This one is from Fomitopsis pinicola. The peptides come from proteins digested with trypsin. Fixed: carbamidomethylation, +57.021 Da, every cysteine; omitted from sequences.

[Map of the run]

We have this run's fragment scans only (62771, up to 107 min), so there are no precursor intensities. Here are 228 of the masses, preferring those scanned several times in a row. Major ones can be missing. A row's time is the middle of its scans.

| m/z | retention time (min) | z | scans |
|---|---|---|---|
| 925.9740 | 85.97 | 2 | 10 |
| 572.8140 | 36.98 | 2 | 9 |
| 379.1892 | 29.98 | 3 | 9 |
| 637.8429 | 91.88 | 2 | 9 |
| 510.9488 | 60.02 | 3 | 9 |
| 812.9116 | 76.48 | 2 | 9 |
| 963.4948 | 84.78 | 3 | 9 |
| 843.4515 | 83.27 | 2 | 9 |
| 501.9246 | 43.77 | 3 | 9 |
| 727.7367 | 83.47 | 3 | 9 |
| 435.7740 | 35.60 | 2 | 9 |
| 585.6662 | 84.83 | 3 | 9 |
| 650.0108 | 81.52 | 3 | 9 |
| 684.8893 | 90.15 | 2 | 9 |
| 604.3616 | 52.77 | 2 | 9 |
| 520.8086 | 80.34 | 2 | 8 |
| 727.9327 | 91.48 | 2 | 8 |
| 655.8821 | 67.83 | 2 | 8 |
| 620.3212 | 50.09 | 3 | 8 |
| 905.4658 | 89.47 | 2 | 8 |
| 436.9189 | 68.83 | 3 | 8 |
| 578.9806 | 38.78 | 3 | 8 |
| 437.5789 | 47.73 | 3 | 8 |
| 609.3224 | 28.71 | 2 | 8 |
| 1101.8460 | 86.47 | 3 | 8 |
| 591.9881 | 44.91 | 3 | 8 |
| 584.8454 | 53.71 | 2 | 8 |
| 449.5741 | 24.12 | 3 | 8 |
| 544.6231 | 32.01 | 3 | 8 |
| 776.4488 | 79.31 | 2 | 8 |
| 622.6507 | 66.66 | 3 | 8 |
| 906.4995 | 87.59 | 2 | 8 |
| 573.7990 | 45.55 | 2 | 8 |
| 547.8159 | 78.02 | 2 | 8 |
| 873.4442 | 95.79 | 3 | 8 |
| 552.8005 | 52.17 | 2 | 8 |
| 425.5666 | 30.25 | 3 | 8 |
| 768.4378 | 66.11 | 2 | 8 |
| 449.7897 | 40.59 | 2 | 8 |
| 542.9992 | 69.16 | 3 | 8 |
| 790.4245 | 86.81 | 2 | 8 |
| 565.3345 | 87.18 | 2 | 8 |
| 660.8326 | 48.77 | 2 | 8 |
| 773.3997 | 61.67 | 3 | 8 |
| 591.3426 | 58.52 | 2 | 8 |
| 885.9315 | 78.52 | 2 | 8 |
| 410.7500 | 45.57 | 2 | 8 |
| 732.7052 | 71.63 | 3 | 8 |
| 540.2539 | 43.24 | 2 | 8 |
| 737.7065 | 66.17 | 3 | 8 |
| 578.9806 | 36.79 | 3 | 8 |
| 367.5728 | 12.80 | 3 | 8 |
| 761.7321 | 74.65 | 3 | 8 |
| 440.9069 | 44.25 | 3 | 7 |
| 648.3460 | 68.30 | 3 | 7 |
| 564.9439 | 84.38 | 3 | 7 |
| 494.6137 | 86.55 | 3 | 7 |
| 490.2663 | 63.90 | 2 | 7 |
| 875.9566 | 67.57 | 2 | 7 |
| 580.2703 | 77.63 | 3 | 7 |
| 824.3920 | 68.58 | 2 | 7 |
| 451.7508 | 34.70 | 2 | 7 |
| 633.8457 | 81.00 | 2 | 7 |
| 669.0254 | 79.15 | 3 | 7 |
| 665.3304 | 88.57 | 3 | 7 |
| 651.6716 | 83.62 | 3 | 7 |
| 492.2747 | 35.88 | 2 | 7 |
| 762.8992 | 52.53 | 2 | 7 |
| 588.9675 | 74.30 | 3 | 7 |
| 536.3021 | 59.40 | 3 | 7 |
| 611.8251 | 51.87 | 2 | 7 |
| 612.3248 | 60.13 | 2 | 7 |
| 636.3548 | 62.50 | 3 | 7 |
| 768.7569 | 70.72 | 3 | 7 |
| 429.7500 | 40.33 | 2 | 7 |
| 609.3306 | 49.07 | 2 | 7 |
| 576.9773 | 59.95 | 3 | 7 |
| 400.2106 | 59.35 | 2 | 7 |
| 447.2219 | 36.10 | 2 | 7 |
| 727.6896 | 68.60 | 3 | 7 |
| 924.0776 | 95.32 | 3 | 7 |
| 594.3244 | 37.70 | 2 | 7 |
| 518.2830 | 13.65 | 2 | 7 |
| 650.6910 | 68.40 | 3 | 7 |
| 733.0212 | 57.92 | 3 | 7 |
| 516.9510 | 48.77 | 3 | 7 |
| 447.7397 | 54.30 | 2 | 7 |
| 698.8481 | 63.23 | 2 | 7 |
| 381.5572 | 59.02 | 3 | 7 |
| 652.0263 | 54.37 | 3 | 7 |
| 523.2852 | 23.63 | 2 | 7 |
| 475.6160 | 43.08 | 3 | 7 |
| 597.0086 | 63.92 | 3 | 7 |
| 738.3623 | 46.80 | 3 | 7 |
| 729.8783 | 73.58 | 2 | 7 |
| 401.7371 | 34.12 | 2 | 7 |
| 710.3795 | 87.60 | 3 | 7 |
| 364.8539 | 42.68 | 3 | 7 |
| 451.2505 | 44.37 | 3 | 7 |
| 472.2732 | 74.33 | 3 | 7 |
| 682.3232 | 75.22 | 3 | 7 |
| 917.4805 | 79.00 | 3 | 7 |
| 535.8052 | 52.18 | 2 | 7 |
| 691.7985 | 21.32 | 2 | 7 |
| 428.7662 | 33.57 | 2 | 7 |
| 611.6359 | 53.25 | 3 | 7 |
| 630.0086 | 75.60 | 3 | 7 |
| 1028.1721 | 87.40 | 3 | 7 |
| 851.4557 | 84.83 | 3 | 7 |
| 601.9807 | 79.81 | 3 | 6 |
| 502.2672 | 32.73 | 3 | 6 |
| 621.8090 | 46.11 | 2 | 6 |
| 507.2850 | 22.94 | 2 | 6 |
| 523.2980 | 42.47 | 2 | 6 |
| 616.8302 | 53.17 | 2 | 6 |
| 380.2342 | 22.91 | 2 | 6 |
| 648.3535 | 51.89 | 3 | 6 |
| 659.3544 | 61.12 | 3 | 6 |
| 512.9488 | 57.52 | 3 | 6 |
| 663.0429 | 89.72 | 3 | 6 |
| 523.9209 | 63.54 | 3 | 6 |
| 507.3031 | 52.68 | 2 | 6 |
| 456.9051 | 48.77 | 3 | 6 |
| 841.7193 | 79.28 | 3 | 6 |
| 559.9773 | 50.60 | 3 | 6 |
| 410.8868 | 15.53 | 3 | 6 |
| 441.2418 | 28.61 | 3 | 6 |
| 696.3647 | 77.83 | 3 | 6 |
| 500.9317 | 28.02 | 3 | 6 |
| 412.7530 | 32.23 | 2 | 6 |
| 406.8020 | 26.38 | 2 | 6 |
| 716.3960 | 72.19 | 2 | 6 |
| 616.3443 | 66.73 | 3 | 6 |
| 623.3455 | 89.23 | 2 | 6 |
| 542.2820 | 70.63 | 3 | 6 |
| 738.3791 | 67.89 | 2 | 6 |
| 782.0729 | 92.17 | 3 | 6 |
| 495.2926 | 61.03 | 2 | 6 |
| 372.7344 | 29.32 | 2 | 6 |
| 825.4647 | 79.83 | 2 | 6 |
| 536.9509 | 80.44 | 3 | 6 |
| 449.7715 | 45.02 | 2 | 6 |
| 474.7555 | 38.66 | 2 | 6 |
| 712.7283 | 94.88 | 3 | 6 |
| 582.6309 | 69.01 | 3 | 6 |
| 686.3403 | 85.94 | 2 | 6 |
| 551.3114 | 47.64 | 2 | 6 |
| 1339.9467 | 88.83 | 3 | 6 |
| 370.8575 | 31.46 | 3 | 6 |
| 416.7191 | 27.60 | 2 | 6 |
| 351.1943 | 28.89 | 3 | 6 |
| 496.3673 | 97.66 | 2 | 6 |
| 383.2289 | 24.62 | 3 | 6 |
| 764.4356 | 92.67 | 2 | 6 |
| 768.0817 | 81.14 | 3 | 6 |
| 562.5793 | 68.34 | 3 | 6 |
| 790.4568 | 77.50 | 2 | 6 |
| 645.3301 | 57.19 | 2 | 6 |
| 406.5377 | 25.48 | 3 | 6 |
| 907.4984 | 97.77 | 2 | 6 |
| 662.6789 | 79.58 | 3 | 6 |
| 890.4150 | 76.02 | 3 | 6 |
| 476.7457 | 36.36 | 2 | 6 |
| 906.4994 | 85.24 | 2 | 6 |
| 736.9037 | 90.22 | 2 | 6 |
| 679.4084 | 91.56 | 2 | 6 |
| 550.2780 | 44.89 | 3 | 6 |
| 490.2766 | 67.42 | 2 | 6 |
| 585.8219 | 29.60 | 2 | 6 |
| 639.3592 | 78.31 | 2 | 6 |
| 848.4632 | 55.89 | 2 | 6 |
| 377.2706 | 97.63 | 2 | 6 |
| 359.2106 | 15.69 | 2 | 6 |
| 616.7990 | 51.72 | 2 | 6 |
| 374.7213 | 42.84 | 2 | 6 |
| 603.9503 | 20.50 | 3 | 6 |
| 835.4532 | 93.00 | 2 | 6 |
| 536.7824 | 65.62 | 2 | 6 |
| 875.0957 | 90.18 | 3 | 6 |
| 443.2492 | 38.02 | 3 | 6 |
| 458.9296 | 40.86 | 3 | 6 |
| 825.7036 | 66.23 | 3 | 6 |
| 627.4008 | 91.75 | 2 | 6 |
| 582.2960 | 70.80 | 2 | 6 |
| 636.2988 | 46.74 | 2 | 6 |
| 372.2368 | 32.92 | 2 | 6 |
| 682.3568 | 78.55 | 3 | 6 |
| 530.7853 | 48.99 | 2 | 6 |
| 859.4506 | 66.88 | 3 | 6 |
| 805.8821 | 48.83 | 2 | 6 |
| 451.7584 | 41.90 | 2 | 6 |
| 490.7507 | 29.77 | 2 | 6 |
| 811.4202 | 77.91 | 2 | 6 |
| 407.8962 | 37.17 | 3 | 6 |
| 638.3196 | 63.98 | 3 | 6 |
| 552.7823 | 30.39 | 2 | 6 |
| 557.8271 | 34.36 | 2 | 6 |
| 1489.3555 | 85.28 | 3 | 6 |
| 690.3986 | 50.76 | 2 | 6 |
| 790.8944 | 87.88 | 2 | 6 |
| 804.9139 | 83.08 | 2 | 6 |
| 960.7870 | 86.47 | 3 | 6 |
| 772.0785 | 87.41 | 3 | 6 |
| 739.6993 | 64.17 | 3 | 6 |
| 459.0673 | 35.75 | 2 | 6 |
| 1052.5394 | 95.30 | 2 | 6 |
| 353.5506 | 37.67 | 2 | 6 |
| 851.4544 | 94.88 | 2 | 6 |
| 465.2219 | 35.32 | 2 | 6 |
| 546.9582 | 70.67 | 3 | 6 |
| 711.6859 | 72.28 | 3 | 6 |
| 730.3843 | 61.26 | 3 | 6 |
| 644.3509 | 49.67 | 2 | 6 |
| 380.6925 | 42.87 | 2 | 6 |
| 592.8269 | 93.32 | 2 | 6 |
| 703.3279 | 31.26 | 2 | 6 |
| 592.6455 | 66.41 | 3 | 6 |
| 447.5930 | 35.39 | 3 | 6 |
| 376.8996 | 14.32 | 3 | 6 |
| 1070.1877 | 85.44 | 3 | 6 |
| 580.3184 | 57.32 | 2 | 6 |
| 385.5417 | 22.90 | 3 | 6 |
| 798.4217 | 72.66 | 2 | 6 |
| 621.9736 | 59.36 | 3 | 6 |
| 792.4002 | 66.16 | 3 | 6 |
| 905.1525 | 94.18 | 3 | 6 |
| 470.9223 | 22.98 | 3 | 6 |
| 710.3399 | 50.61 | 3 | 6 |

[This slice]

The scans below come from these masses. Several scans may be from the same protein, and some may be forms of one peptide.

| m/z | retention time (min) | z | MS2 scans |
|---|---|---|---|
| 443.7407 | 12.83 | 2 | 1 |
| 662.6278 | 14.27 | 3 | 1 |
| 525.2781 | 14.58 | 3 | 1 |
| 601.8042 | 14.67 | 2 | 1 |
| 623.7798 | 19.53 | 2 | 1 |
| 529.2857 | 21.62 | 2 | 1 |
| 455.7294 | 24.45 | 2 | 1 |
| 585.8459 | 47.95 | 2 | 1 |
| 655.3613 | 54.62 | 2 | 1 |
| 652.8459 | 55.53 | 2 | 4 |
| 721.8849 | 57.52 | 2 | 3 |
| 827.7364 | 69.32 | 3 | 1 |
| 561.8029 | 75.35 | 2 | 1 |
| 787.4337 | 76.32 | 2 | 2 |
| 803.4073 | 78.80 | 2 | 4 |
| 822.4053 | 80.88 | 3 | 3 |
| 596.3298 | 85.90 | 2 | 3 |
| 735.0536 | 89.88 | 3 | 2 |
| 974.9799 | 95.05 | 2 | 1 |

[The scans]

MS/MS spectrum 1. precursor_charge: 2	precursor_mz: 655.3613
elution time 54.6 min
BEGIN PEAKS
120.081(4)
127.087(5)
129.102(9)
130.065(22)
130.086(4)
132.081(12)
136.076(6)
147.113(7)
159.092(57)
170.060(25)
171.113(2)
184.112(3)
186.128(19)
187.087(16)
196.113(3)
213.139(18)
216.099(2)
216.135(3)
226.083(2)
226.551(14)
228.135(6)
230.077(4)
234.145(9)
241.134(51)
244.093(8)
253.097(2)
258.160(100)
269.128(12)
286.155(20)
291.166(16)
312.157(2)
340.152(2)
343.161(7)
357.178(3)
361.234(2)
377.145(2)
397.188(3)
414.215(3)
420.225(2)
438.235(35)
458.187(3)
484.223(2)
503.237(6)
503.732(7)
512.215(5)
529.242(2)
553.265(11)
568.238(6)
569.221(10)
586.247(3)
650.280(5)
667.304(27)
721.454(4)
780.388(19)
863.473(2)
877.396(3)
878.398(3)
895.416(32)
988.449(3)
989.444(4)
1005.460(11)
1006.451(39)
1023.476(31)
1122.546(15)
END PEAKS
What each peak is: -
Best hit: unknown

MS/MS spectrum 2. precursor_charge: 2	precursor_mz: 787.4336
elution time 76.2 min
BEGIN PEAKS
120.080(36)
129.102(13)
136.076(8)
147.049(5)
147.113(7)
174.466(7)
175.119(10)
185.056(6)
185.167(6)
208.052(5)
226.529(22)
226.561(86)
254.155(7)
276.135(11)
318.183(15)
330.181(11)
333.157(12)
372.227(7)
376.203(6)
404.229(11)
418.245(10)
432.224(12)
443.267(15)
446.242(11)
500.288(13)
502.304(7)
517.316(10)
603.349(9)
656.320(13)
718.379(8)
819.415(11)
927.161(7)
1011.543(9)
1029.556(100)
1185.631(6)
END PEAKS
What each peak is:
mz,ion
147.11,y1+
502.30,y6+
603.35,y7+
718.38,y8+
819.42,y9+
1029.56,y11+
1185.63,y13+
318.18,b3+
446.24,b5+
129.10,y1-H2O+
1011.54,y11-H2O+
418.25,a5+
276.14,GFA internal
333.16,GFAG internal
120.08,immonium F
Best hit: LGFAGVPITDTGALGGK, confident
Source protein: Inosine-5'-monophosphate dehydrogenase (FOMPIDRAFT_1123851, S8FE49, Fomitopsis schrenkii)

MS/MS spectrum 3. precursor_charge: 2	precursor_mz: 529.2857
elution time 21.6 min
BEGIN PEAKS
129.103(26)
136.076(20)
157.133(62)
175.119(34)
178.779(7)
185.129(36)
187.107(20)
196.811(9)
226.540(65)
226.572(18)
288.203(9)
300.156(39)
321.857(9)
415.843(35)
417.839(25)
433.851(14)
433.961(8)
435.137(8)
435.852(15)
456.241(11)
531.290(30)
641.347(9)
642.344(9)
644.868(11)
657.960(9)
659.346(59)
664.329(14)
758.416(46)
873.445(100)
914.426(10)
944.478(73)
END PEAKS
What each peak is:
mz,ion
175.12,y1+
531.29,y4+
659.35,y5+
758.42,y6+
873.45,y7+
944.48,y8+
185.13,b2+
300.16,b3+
157.13,a2+
Best hit: IADVQEQVR, confident
Source protein: Uncharacterized protein (FOMPIDRAFT_1051110, S8FKN9, Fomitopsis schrenkii)

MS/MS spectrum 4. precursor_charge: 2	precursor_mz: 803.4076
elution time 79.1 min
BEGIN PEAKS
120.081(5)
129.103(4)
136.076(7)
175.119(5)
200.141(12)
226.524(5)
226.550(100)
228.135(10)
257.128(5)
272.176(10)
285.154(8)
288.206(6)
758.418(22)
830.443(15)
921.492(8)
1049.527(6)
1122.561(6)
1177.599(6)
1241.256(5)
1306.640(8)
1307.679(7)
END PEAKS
What each peak is:
mz,ion
175.12,y1+
758.42,y6+
921.49,y7+
1049.53,y8+
1177.60,y9+
1306.64,y10+
272.18,a2+
120.08,immonium F
136.08,immonium Y
Best hit: WLEQQYPPLFER, confident
Source protein: Alpha-mannosidase (FOMPIDRAFT_129991, S8DQ91, Fomitopsis schrenkii)

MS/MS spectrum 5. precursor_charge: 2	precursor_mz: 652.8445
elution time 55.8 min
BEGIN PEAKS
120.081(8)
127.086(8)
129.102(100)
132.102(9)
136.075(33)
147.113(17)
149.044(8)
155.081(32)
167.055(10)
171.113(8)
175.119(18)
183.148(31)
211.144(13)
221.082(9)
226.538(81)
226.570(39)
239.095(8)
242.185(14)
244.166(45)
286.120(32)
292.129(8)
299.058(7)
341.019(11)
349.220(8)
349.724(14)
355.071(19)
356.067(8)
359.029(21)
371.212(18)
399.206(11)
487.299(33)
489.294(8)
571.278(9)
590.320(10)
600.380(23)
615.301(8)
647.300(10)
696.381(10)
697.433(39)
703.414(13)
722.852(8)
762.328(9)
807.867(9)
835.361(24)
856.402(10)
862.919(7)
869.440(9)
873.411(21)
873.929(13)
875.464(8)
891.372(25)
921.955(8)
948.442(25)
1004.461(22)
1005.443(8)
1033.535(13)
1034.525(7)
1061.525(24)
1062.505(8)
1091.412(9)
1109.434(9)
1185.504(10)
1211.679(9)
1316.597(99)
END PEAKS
What each peak is: -
Best hit: no confident match

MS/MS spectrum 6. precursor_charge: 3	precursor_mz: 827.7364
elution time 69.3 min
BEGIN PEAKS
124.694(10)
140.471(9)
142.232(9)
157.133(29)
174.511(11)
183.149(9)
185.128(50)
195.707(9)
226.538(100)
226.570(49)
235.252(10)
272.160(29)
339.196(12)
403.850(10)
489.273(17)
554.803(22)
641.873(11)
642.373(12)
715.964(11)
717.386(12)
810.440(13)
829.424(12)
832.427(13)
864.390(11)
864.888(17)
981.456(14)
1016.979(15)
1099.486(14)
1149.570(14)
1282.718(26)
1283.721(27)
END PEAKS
What each peak is:
mz,ion
489.27,y4+
717.39,y6+
832.43,y7+
864.39,y14++
1099.49,y19++
185.13,b2+
157.13,a2+
272.16,VTA internal
864.89,y14++ isotope
Best hit: ALVTANAIM[Oxidation]NEFDKDDLDSVQR, fairly confident
Source protein: Alpha-mannosidase (FOMPIDRAFT_129991, S8DQ91, Fomitopsis schrenkii)

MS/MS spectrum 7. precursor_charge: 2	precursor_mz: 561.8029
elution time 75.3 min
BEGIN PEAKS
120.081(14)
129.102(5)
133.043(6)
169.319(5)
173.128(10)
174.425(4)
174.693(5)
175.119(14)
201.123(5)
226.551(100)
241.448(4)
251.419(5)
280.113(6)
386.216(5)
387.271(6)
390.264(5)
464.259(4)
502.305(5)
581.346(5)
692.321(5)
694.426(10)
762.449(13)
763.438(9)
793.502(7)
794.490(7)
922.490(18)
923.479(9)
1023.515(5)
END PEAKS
What each peak is:
mz,ion
175.12,y1+
387.27,y3+
502.31,y4+
762.45,y6+
922.49,y7+
1023.52,y8+
201.12,b2+
173.13,a2+
120.08,immonium F
133.04,immonium C(cam)
Best hit: VTCFLDLVR, confident
Source protein: Uncharacterized protein (FOMPIDRAFT_1051110, S8FKN9, Fomitopsis schrenkii)

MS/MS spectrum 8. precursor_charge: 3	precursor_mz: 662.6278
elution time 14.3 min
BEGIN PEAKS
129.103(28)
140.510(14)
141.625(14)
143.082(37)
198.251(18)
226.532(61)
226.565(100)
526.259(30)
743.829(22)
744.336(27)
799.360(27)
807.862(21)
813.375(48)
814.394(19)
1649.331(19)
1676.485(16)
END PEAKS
What each peak is:
mz,ion
526.26,y4+
813.38,y7+
743.83,y13++
807.86,y14++
143.08,b2+
799.36,y14-NH3++
744.34,y13++ isotope
Best hit: AADNQGEEETKTADYSTR, fairly confident
Source protein: Uncharacterized protein (FOMPIDRAFT_1051110, S8FKN9, Fomitopsis schrenkii)

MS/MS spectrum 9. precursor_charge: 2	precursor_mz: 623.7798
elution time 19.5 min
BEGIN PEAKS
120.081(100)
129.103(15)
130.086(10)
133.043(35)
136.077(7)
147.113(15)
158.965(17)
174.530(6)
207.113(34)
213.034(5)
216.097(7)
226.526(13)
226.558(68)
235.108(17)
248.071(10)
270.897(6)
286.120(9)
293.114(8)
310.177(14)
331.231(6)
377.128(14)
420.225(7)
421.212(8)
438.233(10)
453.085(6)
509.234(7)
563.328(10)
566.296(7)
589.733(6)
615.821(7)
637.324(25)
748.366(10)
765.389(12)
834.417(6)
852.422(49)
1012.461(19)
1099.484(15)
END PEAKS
What each peak is:
mz,ion
147.11,y1+
310.18,y2+
438.23,y3+
566.30,y4+
637.32,y5+
765.39,y6+
852.42,y7+
1012.46,y8+
1099.48,y9+
235.11,b2+
129.10,y1-H2O+
130.09,y1-NH3+
420.23,y3-H2O+
421.21,y3-NH3+
748.37,y6-NH3+
834.42,y7-H2O+
377.13,b3-H2O+
207.11,a2+
216.10,SQ internal
248.07,SC internal
120.08,immonium F
133.04,immonium C(cam)
136.08,immonium Y
Best hit: FSCSQAQQYK, confident
Source protein: Alpha-mannosidase (FOMPIDRAFT_129991, S8DQ91, Fomitopsis schrenkii)

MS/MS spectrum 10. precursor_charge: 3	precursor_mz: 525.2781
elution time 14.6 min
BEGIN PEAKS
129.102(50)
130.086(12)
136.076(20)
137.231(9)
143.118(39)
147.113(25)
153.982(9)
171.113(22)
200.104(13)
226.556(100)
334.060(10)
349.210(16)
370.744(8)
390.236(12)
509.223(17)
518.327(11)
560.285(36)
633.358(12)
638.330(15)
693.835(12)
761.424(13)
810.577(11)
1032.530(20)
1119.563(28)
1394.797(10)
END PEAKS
What each peak is:
mz,ion
147.11,y1+
390.24,y4+
518.33,y5+
633.36,y6+
1032.53,y10+
1119.56,y11+
560.29,y11++
638.33,y13++
171.11,b2+
129.10,y1-H2O+
130.09,y1-NH3+
143.12,a2+
200.10,AQ internal
Best hit: VAQGVSGDVQDKGSVK, confident
Source protein: Inosine-5'-monophosphate dehydrogenase (FOMPIDRAFT_1123851, S8FE49, Fomitopsis schrenkii)

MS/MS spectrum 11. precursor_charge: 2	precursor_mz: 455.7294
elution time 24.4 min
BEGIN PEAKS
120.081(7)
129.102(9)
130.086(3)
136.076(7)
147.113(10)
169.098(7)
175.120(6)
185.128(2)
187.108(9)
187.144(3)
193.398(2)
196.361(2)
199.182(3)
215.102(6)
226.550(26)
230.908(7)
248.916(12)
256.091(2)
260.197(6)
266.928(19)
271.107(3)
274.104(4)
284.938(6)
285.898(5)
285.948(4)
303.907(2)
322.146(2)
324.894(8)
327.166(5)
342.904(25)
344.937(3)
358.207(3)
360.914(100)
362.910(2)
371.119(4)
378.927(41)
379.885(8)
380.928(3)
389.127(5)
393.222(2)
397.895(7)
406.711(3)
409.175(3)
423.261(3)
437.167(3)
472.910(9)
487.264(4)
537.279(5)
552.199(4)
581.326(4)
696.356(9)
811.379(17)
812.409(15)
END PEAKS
What each peak is:
mz,ion
147.11,y1+
260.20,y2+
423.26,y3+
581.33,y5+
696.36,y6+
811.38,y7+
215.10,b2+
129.10,y1-H2O+
130.09,y1-NH3+
187.11,a2+
136.08,immonium Y
Best hit: VDDSAYIK, confident
Source protein: Alpha-mannosidase (FOMPIDRAFT_129991, S8DQ91, Fomitopsis schrenkii)

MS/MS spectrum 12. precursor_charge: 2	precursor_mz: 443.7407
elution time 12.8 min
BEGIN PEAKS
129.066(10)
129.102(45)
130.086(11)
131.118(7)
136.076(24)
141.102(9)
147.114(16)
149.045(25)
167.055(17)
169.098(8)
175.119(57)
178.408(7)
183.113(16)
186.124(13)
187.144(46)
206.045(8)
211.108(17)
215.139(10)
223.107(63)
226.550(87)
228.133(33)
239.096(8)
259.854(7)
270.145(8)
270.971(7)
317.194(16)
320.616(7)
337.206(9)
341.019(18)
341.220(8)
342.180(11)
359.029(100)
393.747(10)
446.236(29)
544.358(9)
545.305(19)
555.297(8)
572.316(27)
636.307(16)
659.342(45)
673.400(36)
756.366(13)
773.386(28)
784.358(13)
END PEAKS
What each peak is:
mz,ion
175.12,y1+
317.19,y3+
446.24,y4+
545.31,y5+
659.34,y6+
773.39,y7+
228.13,b2+
342.18,b3+
756.37,y7-NH3+
211.11,b2-NH3+
Best hit: LNNVEAAR, confident
Source protein: Uncharacterized protein (FOMPIDRAFT_1051110, S8FKN9, Fomitopsis schrenkii)

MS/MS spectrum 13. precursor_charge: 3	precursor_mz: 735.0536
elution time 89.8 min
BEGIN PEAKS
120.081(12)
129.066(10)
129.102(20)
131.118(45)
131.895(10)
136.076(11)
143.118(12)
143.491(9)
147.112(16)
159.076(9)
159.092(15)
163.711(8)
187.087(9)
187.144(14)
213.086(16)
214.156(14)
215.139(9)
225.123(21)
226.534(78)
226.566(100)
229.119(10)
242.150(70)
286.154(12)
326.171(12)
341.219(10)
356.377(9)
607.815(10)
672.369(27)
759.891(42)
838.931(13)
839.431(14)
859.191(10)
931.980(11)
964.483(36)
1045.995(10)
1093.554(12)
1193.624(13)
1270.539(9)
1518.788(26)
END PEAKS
What each peak is:
mz,ion
147.11,y1+
964.48,y8+
1193.62,y10+
1518.79,y13+
759.89,y13++
838.93,y15++
931.98,y16++
242.15,b2+
341.22,b3+
129.10,y1-H2O+
225.12,b2-NH3+
214.16,a2+
326.17,PDL internal
120.08,immonium F
159.09,immonium W
839.43,y15++ isotope
Best hit: LQVWSAPDLTKPLFEEAMK, fairly confident
Source protein: Alpha-mannosidase (FOMPIDRAFT_129991, S8DQ91, Fomitopsis schrenkii)

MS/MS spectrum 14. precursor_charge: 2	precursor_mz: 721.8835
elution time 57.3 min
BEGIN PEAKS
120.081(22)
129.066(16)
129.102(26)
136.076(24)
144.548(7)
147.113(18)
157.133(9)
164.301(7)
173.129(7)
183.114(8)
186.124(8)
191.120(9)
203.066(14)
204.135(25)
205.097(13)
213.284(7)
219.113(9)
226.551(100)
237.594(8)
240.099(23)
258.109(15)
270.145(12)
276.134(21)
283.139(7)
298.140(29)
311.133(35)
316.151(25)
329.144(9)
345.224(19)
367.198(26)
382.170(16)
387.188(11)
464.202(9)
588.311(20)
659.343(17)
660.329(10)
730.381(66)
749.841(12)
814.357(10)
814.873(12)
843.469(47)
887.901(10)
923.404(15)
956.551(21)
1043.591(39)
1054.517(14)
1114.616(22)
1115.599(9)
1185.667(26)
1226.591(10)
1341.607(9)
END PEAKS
What each peak is:
mz,ion
345.22,y3+
588.31,y6+
659.34,y7+
730.38,y8+
843.47,y9+
956.55,y10+
1043.59,y11+
1114.62,y12+
1185.67,y13+
258.11,b2+
329.14,b3+
240.10,b2-H2O+
311.13,b3-H2O+
382.17,b4-H2O+
Best hit: EQAASLIAAGADGLR, confident
Source protein: Inosine-5'-monophosphate dehydrogenase (FOMPIDRAFT_1123851, S8FE49, Fomitopsis schrenkii)

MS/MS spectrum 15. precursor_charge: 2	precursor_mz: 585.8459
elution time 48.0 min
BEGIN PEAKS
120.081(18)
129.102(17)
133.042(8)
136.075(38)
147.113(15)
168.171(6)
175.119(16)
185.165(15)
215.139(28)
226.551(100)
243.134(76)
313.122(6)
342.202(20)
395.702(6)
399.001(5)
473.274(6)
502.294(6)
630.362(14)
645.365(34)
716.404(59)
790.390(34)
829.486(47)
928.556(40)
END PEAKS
What each peak is:
mz,ion
175.12,y1+
645.37,y6+
716.40,y7+
829.49,y8+
928.56,y9+
243.13,b2+
342.20,b3+
215.14,a2+
Best hit: LEVIAGNVVTR, confident
Source protein: Inosine-5'-monophosphate dehydrogenase (FOMPIDRAFT_1123851, S8FE49, Fomitopsis schrenkii)

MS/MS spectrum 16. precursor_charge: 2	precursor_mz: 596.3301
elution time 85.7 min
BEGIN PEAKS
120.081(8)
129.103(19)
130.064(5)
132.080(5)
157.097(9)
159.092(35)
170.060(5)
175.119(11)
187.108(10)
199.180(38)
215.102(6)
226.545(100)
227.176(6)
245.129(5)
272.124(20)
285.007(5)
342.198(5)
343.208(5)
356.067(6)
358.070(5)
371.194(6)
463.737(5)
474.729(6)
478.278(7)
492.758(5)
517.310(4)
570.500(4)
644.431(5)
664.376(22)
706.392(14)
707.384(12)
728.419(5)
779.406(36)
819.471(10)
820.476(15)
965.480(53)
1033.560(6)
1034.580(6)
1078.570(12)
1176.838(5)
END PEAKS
What each peak is:
mz,ion
175.12,y1+
517.31,y4+
664.38,y5+
779.41,y6+
965.48,y7+
1078.57,y8+
227.18,b2+
474.73,y7-NH3++
199.18,a2+
120.08,immonium F
159.09,immonium W
Best hit: LLWDFQTLR, confident
Source protein: Alpha-mannosidase (FOMPIDRAFT_129991, S8DQ91, Fomitopsis schrenkii)
Likely also present: GVDVIIDFVGR, 2+, precursor 595.33. Ions: b2+ 157.10, b3+ 272.12, b4+ 371.19, y4+ 478.28, y6+ 706.39, y7+ 819.47

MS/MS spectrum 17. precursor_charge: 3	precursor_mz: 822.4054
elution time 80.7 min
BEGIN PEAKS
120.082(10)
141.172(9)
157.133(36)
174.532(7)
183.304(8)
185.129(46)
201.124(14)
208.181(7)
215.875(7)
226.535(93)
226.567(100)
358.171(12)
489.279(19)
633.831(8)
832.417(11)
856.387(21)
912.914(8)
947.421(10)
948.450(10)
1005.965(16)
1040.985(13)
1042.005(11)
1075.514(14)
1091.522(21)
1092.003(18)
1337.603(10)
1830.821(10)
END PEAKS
Compared with scan 6, the neutral mass is about 15.99 Da lighter. Shared peaks include that scan's b2+, y4+ and y7+. Moved by the same mass, divided by the ion's charge: that scan's y14++ to 856.39.
What each peak is:
mz,ion
489.28,y4+
832.42,y7+
856.39,y14++
948.45,y16++
1040.99,y18++
1091.52,y19++
185.13,b2+
157.13,a2+
358.17,TANA internal
120.08,immonium F
Best hit: ALVTANAIMNEFDKDDLDSVQR, fairly confident
Source protein: Alpha-mannosidase (FOMPIDRAFT_129991, S8DQ91, Fomitopsis schrenkii)

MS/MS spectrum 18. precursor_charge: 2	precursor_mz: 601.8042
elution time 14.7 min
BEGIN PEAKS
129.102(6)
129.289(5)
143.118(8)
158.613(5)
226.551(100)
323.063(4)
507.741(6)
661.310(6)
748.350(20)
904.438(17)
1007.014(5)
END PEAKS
What each peak is:
mz,ion
661.31,y6+
748.35,y7+
904.44,y9+
129.10,y1-H2O+
507.74,y10-H2O++
143.12,a2+
Best hit: VAQGVSGDVQDK, fairly confident
Source protein: Inosine-5'-monophosphate dehydrogenase (FOMPIDRAFT_1123851, S8FE49, Fomitopsis schrenkii)

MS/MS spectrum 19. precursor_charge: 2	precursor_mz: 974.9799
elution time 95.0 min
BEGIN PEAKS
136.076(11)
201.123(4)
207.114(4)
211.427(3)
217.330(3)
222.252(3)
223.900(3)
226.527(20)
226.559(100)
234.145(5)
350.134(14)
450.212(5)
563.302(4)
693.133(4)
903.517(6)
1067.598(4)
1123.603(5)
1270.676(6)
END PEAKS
What each peak is:
mz,ion
234.15,y2+
450.21,y4+
563.30,y5+
903.52,y9+
1123.60,y11+
1270.68,y12+
350.13,b3+
207.11,a2+
136.08,immonium Y
Best hit: YADLSEFGYGVAILSESK, fairly confident
Source protein: Alpha-mannosidase (FOMPIDRAFT_129991, S8DQ91, Fomitopsis schrenkii)

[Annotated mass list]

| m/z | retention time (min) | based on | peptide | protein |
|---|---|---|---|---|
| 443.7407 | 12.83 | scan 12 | LNNVEAAR | Uncharacterized protein (S8FKN9) |
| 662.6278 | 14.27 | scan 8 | AADNQGEEETKTADYSTR | Uncharacterized protein (S8FKN9) |
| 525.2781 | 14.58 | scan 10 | VAQGVSGDVQDKGSVK | Inosine-5'-monophosphate dehydrogenase (S8FE49) |
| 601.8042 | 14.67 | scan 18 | VAQGVSGDVQDK | Inosine-5'-monophosphate dehydrogenase (S8FE49) |
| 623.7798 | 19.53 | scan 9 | FSCSQAQQYK | Alpha-mannosidase (S8DQ91) |
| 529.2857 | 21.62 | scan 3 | IADVQEQVR | Uncharacterized protein (S8FKN9) |
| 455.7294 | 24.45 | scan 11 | VDDSAYIK | Alpha-mannosidase (S8DQ91) |
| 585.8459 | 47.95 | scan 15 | LEVIAGNVVTR | Inosine-5'-monophosphate dehydrogenase (S8FE49) |
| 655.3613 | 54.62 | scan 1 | not assigned | - |
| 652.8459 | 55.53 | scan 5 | not assigned | - |
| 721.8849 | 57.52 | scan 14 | EQAASLIAAGADGLR | Inosine-5'-monophosphate dehydrogenase (S8FE49) |
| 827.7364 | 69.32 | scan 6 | ALVTANAIM[Oxidation]NEFDKDDLDSVQR | Alpha-mannosidase (S8DQ91) |
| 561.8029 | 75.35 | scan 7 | VTCFLDLVR | Uncharacterized protein (S8FKN9) |
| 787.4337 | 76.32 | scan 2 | LGFAGVPITDTGALGGK | Inosine-5'-monophosphate dehydrogenase (S8FE49) |
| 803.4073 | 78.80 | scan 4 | WLEQQYPPLFER | Alpha-mannosidase (S8DQ91) |
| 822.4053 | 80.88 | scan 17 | ALVTANAIMNEFDKDDLDSVQR | Alpha-mannosidase (S8DQ91) |
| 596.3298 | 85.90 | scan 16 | LLWDFQTLR | Alpha-mannosidase (S8DQ91) |
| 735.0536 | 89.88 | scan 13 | LQVWSAPDLTKPLFEEAMK | Alpha-mannosidase (S8DQ91) |
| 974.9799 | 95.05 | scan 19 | YADLSEFGYGVAILSESK | Alpha-mannosidase (S8DQ91) |

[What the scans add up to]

- Scans 2, 10, 14, 15 and 18: 5 peptides of Inosine-5'-monophosphate dehydrogenase (FOMPIDRAFT_1123851, S8FE49, Fomitopsis schrenkii). These scans cover residues 146-162, 302-327 and 470-485 of its 546 residues.
- Scans 3, 7, 8 and 12: 4 peptides of Uncharacterized protein (FOMPIDRAFT_1051110, S8FKN9, Fomitopsis schrenkii). These scans cover residues 44-61, 467-475, 572-580 and 846-853 of its 1380 residues.
- Scans 4, 6, 9, 11, 13, 16, 17 and 19: 7 peptides of Alpha-mannosidase (FOMPIDRAFT_129991, S8DQ91, Fomitopsis schrenkii). These scans cover residues 60-86, 220-228, 244-265, 337-358 and 925-942 of its 1120 residues.